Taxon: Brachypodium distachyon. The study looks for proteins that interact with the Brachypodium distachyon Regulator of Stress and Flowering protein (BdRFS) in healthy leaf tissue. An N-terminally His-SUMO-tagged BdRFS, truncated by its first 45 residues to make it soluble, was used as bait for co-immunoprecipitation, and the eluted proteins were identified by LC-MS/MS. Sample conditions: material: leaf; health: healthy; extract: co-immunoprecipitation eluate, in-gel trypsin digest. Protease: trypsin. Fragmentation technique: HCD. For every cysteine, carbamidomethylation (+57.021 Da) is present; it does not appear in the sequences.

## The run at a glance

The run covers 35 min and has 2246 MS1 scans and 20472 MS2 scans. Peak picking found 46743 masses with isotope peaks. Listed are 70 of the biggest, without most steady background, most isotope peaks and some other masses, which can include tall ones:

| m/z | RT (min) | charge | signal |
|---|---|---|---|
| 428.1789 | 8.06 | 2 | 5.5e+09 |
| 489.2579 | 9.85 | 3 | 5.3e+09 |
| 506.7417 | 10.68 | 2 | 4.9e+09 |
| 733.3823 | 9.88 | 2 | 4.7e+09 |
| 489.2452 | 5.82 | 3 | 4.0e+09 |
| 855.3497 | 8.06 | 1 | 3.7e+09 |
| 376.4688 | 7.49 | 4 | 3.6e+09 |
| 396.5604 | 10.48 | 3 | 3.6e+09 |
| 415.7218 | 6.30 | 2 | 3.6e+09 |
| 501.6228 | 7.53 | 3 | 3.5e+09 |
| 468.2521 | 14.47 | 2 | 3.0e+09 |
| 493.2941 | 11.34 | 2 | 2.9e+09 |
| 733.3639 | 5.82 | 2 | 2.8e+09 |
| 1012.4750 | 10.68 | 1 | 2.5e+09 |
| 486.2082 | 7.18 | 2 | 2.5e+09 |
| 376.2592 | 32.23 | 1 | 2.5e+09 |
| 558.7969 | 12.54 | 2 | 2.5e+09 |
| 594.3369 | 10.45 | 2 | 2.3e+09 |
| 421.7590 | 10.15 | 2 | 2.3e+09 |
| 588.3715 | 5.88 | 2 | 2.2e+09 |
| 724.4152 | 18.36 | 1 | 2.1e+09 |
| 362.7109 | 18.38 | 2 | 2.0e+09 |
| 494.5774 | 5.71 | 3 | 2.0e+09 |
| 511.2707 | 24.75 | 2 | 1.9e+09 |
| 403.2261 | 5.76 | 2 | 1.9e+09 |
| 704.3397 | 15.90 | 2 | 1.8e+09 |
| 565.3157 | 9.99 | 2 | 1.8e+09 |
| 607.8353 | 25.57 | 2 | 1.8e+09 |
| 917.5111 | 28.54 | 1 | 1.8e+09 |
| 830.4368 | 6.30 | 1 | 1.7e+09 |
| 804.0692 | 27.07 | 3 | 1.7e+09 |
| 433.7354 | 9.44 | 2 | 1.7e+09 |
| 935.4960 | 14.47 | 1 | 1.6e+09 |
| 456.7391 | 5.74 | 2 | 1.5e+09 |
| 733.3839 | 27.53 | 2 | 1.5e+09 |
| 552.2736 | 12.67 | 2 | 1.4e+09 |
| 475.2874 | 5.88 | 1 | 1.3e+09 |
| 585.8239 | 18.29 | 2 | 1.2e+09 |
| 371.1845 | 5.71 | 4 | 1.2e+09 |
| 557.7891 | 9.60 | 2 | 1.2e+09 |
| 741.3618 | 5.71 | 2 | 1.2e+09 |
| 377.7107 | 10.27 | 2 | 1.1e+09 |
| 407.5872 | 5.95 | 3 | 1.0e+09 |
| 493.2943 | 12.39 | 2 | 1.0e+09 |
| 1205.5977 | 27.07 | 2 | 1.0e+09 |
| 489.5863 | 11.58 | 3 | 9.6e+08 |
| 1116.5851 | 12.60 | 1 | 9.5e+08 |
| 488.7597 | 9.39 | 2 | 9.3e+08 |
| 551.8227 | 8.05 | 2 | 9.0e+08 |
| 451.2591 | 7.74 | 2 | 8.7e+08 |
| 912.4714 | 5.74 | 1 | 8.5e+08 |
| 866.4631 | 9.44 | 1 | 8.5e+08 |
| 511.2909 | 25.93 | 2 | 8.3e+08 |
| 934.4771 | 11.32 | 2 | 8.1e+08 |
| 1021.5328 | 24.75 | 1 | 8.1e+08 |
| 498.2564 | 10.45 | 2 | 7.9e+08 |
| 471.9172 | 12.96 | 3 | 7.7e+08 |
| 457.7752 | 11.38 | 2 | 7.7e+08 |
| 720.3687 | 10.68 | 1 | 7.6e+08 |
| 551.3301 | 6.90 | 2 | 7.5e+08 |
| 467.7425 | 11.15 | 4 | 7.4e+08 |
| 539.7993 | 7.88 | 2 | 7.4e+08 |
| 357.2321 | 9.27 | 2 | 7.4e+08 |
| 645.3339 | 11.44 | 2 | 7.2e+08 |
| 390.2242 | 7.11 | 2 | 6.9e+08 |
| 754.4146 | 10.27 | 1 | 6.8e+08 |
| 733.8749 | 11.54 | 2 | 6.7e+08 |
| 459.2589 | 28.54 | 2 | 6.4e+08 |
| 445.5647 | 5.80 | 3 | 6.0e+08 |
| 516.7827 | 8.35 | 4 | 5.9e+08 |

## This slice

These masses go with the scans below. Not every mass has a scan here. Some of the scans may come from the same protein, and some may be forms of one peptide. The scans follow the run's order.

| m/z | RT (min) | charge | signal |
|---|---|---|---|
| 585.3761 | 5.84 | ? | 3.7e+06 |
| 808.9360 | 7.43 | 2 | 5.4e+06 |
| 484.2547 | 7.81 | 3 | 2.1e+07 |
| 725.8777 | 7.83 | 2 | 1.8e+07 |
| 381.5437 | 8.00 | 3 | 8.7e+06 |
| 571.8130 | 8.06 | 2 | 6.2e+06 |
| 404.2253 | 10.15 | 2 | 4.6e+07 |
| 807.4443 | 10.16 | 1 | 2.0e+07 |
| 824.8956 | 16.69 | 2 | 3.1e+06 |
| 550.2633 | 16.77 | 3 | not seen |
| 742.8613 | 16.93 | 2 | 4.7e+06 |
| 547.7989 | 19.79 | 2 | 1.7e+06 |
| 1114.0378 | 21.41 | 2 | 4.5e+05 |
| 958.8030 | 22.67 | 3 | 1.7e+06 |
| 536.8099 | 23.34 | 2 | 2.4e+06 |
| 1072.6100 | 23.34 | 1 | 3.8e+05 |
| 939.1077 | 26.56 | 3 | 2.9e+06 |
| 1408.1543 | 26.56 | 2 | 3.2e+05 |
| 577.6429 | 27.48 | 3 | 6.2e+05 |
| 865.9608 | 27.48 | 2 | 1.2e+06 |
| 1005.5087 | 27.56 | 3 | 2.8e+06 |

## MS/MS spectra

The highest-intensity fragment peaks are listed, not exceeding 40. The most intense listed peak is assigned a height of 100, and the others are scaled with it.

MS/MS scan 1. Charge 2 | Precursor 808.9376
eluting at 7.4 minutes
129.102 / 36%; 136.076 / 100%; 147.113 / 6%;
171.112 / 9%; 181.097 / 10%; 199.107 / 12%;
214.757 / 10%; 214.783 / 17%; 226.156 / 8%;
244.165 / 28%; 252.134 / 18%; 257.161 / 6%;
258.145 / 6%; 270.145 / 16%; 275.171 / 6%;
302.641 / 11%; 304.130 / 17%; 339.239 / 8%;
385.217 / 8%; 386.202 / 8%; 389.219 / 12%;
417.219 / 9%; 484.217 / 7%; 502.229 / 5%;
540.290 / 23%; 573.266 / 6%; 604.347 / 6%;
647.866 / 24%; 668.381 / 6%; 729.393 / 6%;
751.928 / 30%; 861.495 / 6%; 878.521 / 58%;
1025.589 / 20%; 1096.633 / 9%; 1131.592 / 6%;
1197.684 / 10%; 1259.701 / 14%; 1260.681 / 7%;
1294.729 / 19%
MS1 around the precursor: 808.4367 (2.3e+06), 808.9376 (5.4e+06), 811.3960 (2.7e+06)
Identified fragments:
147.113: y1 +K
275.171: y2 +Q
540.290: y4 +HQ
668.381: y5 +K
878.521: y7 +PL
1025.589: y8 +F
1096.633: y9 +A
1197.684: y10 +T
1294.729: y11 +P
647.866: y11++
729.393: y12++ +Y
129.102: y1-H2O
257.161: y2-H2O
258.145: y2-NH3
385.217: y3-H2O
386.202: y3-NH3
861.495: y7-NH3
304.130: b3-H2O
502.229: b5-H2O
573.266: b6-H2O
171.112: PT-CO internal
181.097: PT-H2O internal
199.107: PT internal
252.134: PTA-H2O internal
270.145: PTA internal
339.239: PLK internal
136.076: imm. Y
Rank 1: ASYPTAFPLKHQQK selected as M+1 (confident)

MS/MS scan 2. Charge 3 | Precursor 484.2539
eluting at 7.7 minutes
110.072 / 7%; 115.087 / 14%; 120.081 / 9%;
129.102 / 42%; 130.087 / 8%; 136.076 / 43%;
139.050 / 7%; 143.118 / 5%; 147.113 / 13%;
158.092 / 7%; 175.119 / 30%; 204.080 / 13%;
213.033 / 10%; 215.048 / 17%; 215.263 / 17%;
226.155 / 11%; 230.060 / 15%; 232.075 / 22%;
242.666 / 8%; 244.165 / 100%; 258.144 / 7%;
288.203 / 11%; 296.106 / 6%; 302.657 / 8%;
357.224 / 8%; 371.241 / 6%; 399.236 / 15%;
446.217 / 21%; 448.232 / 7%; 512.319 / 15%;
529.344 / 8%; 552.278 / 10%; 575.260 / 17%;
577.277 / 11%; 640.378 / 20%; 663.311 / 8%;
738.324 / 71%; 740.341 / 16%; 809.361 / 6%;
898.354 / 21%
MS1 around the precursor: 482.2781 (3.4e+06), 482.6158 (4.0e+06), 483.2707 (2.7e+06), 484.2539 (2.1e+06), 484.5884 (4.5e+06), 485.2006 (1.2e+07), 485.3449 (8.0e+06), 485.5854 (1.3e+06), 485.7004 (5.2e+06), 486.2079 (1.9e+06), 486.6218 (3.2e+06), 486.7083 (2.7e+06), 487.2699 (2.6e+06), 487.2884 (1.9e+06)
Identified fragments:
147.113: y1 +K
552.278: y4 +NYQ
399.236: b3 +LRE
512.319: b4 +I
640.378: b5 +Q
129.102: y1-H2O
130.087: y1-NH3
258.144: y2-NH3
663.311: y5-NH3
371.241: a3
136.076: imm. Y
Rank 1: LREIQMQNYQK (confident)

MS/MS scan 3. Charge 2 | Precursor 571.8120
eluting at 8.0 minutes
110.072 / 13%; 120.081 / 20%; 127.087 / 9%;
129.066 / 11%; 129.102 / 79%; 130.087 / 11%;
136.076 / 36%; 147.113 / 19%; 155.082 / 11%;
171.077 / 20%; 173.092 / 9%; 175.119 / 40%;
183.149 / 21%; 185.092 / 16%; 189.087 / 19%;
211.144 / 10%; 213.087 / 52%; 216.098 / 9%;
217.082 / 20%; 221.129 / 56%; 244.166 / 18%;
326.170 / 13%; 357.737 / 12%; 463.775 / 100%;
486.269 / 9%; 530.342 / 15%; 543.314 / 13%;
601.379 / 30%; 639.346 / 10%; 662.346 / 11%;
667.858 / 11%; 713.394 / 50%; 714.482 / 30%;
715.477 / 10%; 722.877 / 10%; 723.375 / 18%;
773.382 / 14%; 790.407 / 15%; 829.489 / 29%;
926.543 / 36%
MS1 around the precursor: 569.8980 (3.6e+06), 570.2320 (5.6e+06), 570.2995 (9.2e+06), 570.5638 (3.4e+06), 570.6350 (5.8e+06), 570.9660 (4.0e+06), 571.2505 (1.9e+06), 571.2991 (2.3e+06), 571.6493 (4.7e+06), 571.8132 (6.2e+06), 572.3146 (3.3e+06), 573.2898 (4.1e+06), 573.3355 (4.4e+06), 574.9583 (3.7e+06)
Identified fragments:
147.113: y1 +K
530.342: y4 +NLR
601.379: y5 +A
357.737: y6++ +L
829.489: y7 +D
926.543: y8 +P
463.775: y8++
217.082: b2 +TD
129.102: y1-H2O
130.087: y1-NH3
189.087: a2
326.170: PDL internal
Rank 1: TDPDLANLRK (confident)

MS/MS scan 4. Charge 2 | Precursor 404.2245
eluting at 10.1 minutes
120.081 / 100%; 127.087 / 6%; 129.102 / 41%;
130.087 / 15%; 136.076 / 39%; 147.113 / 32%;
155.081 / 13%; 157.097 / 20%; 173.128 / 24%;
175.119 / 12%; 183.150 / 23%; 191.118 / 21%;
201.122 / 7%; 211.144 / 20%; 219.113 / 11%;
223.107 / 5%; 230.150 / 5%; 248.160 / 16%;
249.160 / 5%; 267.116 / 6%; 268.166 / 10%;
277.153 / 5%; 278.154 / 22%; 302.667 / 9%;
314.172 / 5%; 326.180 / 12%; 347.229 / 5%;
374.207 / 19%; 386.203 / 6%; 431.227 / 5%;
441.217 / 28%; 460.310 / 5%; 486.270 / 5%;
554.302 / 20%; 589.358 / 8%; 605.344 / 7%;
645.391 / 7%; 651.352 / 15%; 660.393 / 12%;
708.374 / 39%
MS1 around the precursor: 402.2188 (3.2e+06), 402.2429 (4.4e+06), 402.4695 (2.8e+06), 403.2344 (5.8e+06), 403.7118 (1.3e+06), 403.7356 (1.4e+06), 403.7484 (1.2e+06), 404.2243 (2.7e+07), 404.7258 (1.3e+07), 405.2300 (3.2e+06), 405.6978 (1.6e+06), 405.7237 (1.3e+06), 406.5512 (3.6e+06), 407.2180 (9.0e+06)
Identified fragments:
147.113: y1 +K
278.154: y2 +M
441.217: y3 +Y
554.302: y4 +L
651.352: y5 +P
326.180: y5++
708.374: y6 +G
157.097: b2 +VG
130.087: y1-NH3
129.102: a2
127.087: GP-CO internal
155.081: GP internal
183.150: PL-CO internal
211.144: PL internal
249.160: LY-CO internal
268.166: GPL internal
277.153: LY internal
374.207: PLY internal
431.227: GPLY internal
136.076: imm. Y
Rank 1: VGPLYMK (confident)
Another precursor seems to contribute: FAELVTK, charge 2, m/z 404.23; its peaks: b2 219.113, y2 248.160, y3 347.229, y4 460.310, y5 589.358, y6 660.393

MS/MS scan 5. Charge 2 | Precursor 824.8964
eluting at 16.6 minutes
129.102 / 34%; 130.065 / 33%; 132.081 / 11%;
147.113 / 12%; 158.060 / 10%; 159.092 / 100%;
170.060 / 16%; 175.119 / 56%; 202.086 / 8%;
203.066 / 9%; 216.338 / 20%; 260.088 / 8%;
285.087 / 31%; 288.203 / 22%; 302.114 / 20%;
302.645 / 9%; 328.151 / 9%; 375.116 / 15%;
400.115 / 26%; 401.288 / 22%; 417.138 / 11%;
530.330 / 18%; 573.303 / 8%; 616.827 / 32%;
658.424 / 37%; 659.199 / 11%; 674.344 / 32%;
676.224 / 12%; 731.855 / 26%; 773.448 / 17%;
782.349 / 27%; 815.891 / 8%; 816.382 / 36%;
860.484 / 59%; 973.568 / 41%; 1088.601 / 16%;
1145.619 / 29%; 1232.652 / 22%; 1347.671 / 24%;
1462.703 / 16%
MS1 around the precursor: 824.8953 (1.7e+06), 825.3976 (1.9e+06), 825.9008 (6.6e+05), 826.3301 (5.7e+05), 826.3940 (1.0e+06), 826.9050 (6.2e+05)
Identified fragments:
175.119: y1 +R
288.203: y2 +I
401.288: y3 +I
530.330: y4 +E
658.424: y5 +K
773.448: y6 +D
860.484: y7 +S
973.568: y8 +L
1088.601: y9 +D
1145.619: y10 +G
1232.652: y11 +S
616.827: y11++
1347.671: y12 +D
674.344: y12++
1462.703: y13 +D
731.855: y13++
302.114: b2 +WD
417.138: b3 +D
676.224: b6 +SGD
815.891: prec-H2O++
816.382: prec-NH3++
203.066: DS internal
260.088: DSG internal
375.116: DDSG internal
159.092: imm. W
Rank 1: WDDSGDLSDKEIIR (confident)

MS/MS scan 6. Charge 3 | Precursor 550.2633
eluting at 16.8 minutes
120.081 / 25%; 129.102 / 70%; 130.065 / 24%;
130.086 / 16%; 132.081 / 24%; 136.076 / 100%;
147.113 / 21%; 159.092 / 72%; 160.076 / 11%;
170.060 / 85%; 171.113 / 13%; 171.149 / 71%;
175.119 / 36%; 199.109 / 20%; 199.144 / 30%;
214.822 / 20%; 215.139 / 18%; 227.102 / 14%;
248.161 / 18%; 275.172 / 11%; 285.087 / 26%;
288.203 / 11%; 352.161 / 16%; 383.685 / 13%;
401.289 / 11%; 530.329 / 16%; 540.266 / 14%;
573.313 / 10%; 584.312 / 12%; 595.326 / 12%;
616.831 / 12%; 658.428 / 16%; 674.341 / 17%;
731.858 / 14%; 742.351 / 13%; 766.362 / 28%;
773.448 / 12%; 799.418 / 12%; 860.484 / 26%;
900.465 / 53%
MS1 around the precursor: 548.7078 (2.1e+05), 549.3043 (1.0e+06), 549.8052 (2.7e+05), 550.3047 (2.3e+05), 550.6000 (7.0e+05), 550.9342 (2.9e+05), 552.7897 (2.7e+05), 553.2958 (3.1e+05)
The same neutral mass as scan 5, in a different charge state and at about the same time. The peaks in common include that scan's y3, y4, y5, y6, y7, y11++, y12++ and y13++.
Identified fragments:
175.119: y1 +R
288.203: y2 +I
401.289: y3 +I
530.329: y4 +E
658.428: y5 +K
773.448: y6 +D
860.484: y7 +S
573.313: y10++ +GDL
616.831: y11++ +S
674.341: y12++ +D
731.858: y13++ +D
159.092: imm. W
Rank 1: WDDSGDLSDKEIIR (probable)

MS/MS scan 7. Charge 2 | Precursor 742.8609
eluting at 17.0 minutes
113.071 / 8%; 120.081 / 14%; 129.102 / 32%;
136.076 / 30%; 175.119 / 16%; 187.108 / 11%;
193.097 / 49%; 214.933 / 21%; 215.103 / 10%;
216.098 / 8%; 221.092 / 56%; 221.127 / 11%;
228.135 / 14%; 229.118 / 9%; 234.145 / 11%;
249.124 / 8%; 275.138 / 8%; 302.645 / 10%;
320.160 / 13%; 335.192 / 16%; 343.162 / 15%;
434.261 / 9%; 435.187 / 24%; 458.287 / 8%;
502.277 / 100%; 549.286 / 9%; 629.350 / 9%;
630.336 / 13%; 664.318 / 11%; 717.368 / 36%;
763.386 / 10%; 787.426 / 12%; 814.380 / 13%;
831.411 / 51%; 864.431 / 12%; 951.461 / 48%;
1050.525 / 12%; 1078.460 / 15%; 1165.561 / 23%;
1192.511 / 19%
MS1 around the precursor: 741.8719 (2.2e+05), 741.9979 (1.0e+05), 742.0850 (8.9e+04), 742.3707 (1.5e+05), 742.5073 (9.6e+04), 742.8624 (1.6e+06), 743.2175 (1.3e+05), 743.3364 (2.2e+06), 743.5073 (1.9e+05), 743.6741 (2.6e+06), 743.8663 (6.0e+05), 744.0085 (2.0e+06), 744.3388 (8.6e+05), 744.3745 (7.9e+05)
Identified fragments:
234.145: y2 +SK
335.192: y3 +T
434.261: y4 +V
549.286: y5 +D
664.318: y6 +D
763.386: y7 +V
864.431: y8 +T
951.461: y9 +S
1050.525: y10 +V
1165.561: y11 +D
221.092: b2 +GY
320.160: b3 +V
435.187: b4 +D
129.102: y1-H2O
193.097: a2
187.108: VS internal
215.103: VD internal
136.076: imm. Y
Rank 1: GYVDVSTVDDVTSK (confident)

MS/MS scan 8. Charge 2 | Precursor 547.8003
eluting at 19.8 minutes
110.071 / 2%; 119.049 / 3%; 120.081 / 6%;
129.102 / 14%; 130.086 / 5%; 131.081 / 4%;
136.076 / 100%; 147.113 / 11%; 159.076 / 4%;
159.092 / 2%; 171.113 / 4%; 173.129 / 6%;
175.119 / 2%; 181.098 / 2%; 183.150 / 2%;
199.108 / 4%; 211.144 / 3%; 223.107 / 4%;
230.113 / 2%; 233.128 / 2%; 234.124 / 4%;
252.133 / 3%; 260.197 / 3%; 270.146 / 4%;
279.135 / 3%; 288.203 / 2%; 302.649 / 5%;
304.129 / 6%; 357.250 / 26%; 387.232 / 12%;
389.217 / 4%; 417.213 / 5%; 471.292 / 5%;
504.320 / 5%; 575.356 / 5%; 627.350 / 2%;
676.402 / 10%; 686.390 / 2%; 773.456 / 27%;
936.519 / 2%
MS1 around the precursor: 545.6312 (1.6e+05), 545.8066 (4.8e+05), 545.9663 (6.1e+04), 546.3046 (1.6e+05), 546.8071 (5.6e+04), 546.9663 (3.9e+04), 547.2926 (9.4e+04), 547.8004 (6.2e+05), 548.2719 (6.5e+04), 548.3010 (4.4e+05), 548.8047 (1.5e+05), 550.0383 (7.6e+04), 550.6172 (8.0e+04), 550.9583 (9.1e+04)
Identified fragments:
147.113: y1 +K
260.197: y2 +L
357.250: y3 +P
504.320: y4 +F
575.356: y5 +A
676.402: y6 +T
773.456: y7 +P
387.232: y7++
936.519: y8 +Y
159.076: b2 +AS
129.102: y1-H2O
130.086: y1-NH3
304.129: b3-H2O
131.081: a2
171.113: PT-CO internal
181.098: PT-H2O internal
183.150: PL-CO internal
199.108: PT internal
211.144: PL internal
252.133: PTA-H2O internal
270.146: PTA internal
417.213: PTAF internal
627.350: PTAFPL internal
120.081: imm. F
136.076: imm. Y
Rank 1: ASYPTAFPLK (confident)

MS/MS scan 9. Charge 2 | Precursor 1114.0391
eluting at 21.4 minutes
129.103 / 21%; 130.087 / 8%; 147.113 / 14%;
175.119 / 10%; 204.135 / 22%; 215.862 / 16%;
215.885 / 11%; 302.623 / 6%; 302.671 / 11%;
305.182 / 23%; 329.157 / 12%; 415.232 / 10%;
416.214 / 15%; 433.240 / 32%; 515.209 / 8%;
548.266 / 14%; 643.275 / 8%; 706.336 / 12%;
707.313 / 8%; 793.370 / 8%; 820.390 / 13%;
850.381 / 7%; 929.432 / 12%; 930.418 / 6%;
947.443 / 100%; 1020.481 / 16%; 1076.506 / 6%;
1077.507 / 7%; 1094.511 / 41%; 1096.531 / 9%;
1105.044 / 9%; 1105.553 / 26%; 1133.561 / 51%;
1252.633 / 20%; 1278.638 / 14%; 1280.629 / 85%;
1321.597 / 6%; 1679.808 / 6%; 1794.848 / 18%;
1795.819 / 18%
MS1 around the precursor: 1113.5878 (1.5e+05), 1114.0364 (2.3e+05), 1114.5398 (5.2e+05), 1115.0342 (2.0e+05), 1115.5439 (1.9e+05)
Identified fragments:
147.113: y1 +K
204.135: y2 +G
305.182: y3 +T
433.240: y4 +Q
548.266: y5 +D
706.336: y7 +SA
793.370: y8 +S
850.381: y9 +G
947.443: y10 +P
1094.511: y11 +F
1278.638: y13 +AI
329.157: b3 +GRD
707.313: b7
820.390: b8 +I
1020.481: b10 +EA
1133.561: b11 +I
1280.629: b12 +F
1679.808: b17
1794.848: b18 +D
129.103: y1-H2O
130.087: y1-NH3
415.232: y4-H2O
416.214: y4-NH3
929.432: y10-H2O
930.418: y10-NH3
1076.506: y11-H2O
1252.633: a12
1105.044: prec-H2O++
515.209: PGSSAD internal
1077.507: y11-H2O iso1
Rank 1: GRDGGTYIEAIFPGSSADQTGK (confident)

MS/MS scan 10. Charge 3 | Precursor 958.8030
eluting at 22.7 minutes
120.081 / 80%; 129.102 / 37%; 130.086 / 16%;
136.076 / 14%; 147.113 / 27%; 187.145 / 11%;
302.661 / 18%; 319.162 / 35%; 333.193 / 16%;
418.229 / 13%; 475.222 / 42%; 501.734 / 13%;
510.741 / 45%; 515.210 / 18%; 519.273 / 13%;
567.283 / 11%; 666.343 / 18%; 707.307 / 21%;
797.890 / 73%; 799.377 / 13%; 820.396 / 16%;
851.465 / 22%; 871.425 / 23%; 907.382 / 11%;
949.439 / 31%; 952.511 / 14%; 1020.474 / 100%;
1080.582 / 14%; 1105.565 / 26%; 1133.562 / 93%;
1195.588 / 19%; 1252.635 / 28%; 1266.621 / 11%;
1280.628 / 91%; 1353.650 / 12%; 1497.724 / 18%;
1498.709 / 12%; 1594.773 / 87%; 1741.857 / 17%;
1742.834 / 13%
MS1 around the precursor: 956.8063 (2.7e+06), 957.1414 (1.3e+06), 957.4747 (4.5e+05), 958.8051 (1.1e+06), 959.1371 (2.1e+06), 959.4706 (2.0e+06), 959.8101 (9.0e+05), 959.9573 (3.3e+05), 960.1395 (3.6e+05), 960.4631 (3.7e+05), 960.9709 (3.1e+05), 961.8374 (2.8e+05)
Compared with scan 9, the neutral mass is about 647.32 Da heavier. Recurring here: scan 9's b7, b8, b10, b11, b12 and y1. Moved by the same mass: scan 9's y2 to 851.465 (y8 here), y3 to 952.511 (y9 here), y5 to 1195.588 (y11 here), y9 to 1497.724 (y15 here), y10 to 1594.773 (y16 here).
Identified fragments:
147.113: y1 +K
319.162: y3 +GD
418.229: y4 +V
519.273: y5 +T
666.343: y6 +F
851.465: y8 +GK
952.511: y9 +T
1195.588: y11 +DQ
1266.621: y12 +A
1497.724: y15 +GSS
1594.773: y16 +P
797.890: y16++
1741.857: y17 +F
871.425: y17++
707.307: b7
820.396: b8 +I
949.439: b9 +E
475.222: b9++
1020.474: b10 +A
510.741: b10++
1133.562: b11 +I
567.283: b11++
1280.628: b12 +F
129.102: y1-H2O
130.086: y1-NH3
501.734: b10-H2O++
1105.565: a11
1252.635: a12
333.193: GKF internal
515.210: PGSSAD internal
120.081: imm. F
136.076: imm. Y
Rank 1: GRDGGTYIEAIFPGSSADQTGKFTVGDK (confident)

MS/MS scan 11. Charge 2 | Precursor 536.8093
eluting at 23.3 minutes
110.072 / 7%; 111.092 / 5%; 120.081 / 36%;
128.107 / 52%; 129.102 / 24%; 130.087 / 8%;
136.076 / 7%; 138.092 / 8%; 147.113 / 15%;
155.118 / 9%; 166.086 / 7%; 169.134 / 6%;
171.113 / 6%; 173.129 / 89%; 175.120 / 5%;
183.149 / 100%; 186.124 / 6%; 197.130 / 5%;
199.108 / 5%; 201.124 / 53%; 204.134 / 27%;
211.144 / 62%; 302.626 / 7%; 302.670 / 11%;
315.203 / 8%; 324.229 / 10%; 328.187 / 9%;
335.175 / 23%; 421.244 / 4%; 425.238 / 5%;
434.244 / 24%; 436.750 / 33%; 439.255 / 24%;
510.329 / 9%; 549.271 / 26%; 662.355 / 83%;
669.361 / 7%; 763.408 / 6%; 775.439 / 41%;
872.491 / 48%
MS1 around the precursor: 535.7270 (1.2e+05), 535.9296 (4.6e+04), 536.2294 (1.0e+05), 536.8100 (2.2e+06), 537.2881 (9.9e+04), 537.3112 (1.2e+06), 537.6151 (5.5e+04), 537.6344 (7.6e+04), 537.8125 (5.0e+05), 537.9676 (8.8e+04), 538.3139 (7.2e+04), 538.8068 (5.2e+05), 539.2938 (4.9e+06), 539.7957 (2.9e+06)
Identified fragments:
147.113: y1 +K
204.134: y2 +G
335.175: y3 +M
434.244: y4 +V
549.271: y5 +D
662.355: y6 +L
775.439: y7 +L
872.491: y8 +P
436.750: y8++
201.124: b2 +VT
129.102: y1-H2O
130.087: y1-NH3
186.124: y2-H2O
173.129: a2
171.113: TP-CO internal
183.149: PL-CO internal
199.108: TP internal
211.144: PL internal
324.229: PLL internal
328.187: LDV internal
439.255: PLLD internal
669.361: PLLDVM internal
Rank 1: VTPLLDVMGK (confident)

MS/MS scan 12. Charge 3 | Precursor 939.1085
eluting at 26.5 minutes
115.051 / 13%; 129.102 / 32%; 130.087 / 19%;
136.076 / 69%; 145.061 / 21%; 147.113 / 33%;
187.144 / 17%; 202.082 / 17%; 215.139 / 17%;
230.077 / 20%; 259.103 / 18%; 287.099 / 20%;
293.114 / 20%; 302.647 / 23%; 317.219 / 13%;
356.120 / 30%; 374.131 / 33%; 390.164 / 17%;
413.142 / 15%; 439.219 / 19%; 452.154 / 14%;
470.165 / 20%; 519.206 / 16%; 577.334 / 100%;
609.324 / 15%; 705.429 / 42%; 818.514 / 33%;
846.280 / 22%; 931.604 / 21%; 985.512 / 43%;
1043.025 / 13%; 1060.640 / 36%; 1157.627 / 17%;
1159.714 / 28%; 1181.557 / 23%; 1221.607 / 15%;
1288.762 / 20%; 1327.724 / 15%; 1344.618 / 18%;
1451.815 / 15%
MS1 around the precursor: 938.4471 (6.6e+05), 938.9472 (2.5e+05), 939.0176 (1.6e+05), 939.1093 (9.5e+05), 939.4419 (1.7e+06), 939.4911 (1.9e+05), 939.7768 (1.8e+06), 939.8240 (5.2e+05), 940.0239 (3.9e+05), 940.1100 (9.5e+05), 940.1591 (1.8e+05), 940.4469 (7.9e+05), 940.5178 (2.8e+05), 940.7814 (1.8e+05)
Identified fragments:
147.113: y1 +K
317.219: y3 +GI
577.334: y5 +PY
705.429: y6 +K
818.514: y7 +L
931.604: y8 +I
1060.640: y9 +E
1159.714: y10 +V
1288.762: y11 +E
1451.815: y12 +Y
985.512: y16++
1043.025: y17++ +D
145.061: b2 +SG
202.082: b3 +G
259.103: b4 +G
374.131: b5 +D
846.280: b11
129.102: y1-H2O
130.087: y1-NH3
356.120: b5-H2O
413.142: b6-H2O
470.165: b7-H2O
115.051: GG internal
230.077: GGD internal
287.099: GGGD internal
293.114: YE internal
390.164: PYE internal
519.206: PYEE internal
136.076: imm. Y
Rank 1: SGGGDGGGGEDPYEEYEVEILKPYGIK (confident)

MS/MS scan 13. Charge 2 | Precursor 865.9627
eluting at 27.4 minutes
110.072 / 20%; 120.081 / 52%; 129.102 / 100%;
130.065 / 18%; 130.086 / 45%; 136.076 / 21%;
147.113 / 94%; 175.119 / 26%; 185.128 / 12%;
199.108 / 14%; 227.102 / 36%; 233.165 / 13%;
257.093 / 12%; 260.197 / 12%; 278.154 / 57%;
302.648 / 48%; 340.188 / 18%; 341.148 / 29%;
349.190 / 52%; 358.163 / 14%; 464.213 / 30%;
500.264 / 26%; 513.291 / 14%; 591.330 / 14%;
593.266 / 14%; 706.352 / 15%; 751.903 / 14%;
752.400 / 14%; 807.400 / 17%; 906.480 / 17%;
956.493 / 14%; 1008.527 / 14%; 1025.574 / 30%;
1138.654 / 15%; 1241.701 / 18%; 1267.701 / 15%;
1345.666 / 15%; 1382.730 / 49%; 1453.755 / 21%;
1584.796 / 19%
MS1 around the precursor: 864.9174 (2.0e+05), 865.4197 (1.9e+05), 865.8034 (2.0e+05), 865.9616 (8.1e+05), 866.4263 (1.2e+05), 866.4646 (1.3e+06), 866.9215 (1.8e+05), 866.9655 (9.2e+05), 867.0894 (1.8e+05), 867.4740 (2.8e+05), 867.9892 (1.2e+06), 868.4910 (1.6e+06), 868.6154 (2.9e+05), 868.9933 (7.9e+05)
Identified fragments:
147.113: y1 +K
278.154: y2 +M
349.190: y3 +A
464.213: y4 +D
593.266: y5 +E
706.352: y6 +L
751.903: y14++
1025.574: b10
513.291: b10++
1138.654: b11 +L
1267.701: b12 +E
1382.730: b13 +D
1453.755: b14 +A
1584.796: b15 +M
129.102: y1-H2O
130.086: y1-NH3
185.128: AL internal
358.163: LED internal
752.400: y14++ iso1
Rank 1: LDRIQAGLSALEDAMK (probable)

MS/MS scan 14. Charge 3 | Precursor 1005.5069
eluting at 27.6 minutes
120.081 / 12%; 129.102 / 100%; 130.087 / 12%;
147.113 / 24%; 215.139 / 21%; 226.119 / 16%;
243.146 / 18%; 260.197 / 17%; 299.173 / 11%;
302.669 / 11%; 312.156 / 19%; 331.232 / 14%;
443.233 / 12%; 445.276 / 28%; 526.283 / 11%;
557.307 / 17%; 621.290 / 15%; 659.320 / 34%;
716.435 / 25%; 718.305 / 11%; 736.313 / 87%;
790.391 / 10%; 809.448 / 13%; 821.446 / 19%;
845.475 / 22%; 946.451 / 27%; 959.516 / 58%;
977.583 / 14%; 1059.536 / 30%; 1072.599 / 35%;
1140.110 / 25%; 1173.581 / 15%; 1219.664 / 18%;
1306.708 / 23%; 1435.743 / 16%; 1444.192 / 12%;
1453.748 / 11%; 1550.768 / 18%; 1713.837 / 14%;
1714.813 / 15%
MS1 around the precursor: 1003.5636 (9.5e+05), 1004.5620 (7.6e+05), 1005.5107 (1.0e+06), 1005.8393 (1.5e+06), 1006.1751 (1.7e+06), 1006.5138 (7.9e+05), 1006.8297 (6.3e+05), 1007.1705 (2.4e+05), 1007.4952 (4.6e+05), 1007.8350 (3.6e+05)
Identified fragments:
147.113: y1 +K
260.197: y2 +I
331.232: y3 +A
445.276: y4 +N
716.435: y7 +SAI
845.475: y8 +E
959.516: y9 +N
1072.599: y10 +I
1219.664: y11 +F
1306.708: y12 +S
1435.743: y13 +E
1550.768: y14 +D
1713.837: y15 +Y
1140.110: y20++
621.290: b5
736.313: b6 +D
946.451: b8 +PL
1059.536: b9 +L
1173.581: b10 +N
790.391: b13++ +KYD
129.102: y1-H2O
130.087: y1-NH3
718.305: b6-H2O
243.146: NK internal
299.173: AIN internal
120.081: imm. F
Rank 1: KSEEFDPLLNKYDESFINESAINAIK (confident)

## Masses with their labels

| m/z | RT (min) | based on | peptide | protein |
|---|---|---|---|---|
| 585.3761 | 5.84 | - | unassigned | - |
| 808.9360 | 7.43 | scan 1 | ASYPTAFPLKHQQK selected as M+1 | Glyoxylate/succinic semialdehyde reductase 2, chloroplastic (I1HNS6) |
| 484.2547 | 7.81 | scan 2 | LREIQMQNYQK | PDZ domain-containing protein (I1H3B2) |
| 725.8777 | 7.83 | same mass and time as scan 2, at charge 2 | LREIQMQNYQK | PDZ domain-containing protein (I1H3B2) |
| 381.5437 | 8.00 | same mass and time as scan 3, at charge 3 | TDPDLANLRK | PDZ domain-containing protein (I1H3B2) |
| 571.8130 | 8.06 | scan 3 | TDPDLANLRK | PDZ domain-containing protein (I1H3B2) |
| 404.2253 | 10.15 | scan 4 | VGPLYMK | PDZ domain-containing protein (I1H3B2) |
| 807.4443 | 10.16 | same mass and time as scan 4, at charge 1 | VGPLYMK | PDZ domain-containing protein (I1H3B2) |
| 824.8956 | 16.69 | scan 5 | WDDSGDLSDKEIIR | PDZ domain-containing protein (I1H3B2) |
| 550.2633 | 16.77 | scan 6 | WDDSGDLSDKEIIR | PDZ domain-containing protein (I1H3B2) |
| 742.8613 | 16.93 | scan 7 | GYVDVSTVDDVTSK | Glyoxylate/succinic semialdehyde reductase 2, chloroplastic (I1HNS6) |
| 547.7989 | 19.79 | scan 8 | ASYPTAFPLK | Glyoxylate/succinic semialdehyde reductase 2, chloroplastic (I1HNS6) |
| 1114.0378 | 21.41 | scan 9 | GRDGGTYIEAIFPGSSADQTGK | PDZ domain-containing protein (I1H3B2) |
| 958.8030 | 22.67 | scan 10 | GRDGGTYIEAIFPGSSADQTGKFTVGDK | PDZ domain-containing protein (I1H3B2) |
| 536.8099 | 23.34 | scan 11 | VTPLLDVMGK | Glyoxylate/succinic semialdehyde reductase 2, chloroplastic (I1HNS6) |
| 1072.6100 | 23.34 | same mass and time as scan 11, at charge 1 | VTPLLDVMGK | Glyoxylate/succinic semialdehyde reductase 2, chloroplastic (I1HNS6) |
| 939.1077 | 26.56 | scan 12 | SGGGDGGGGEDPYEEYEVEILKPYGIK | PDZ domain-containing protein (I1H3B2) |
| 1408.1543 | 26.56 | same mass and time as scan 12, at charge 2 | SGGGDGGGGEDPYEEYEVEILKPYGIK | PDZ domain-containing protein (I1H3B2) |
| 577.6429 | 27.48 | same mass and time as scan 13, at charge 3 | LDRIQAGLSALEDAMK | PDZ domain-containing protein (I1H3B2) |
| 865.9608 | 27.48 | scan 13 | LDRIQAGLSALEDAMK | PDZ domain-containing protein (I1H3B2) |
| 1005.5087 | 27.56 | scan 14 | KSEEFDPLLNKYDESFINESAINAIK | PDZ domain-containing protein (I1H3B2) |

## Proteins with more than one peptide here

- Scans 1, 7, 8 and 11: 4 peptides of Glyoxylate/succinic semialdehyde reductase 2, chloroplastic (LOC100843460, I1HNS6). These scans cover residues 128-141, 185-194 and 264-277 of its 332 residues.
- Scans 2, 3, 4, 5, 6, 9, 10, 12, 13 and 14: 9 peptides of PDZ domain-containing protein (LOC100821847, I1H3B2). These scans cover residues 73-99, 103-130, 159-165, 173-186, 198-208, 266-281 and 292-326 of its 334 residues.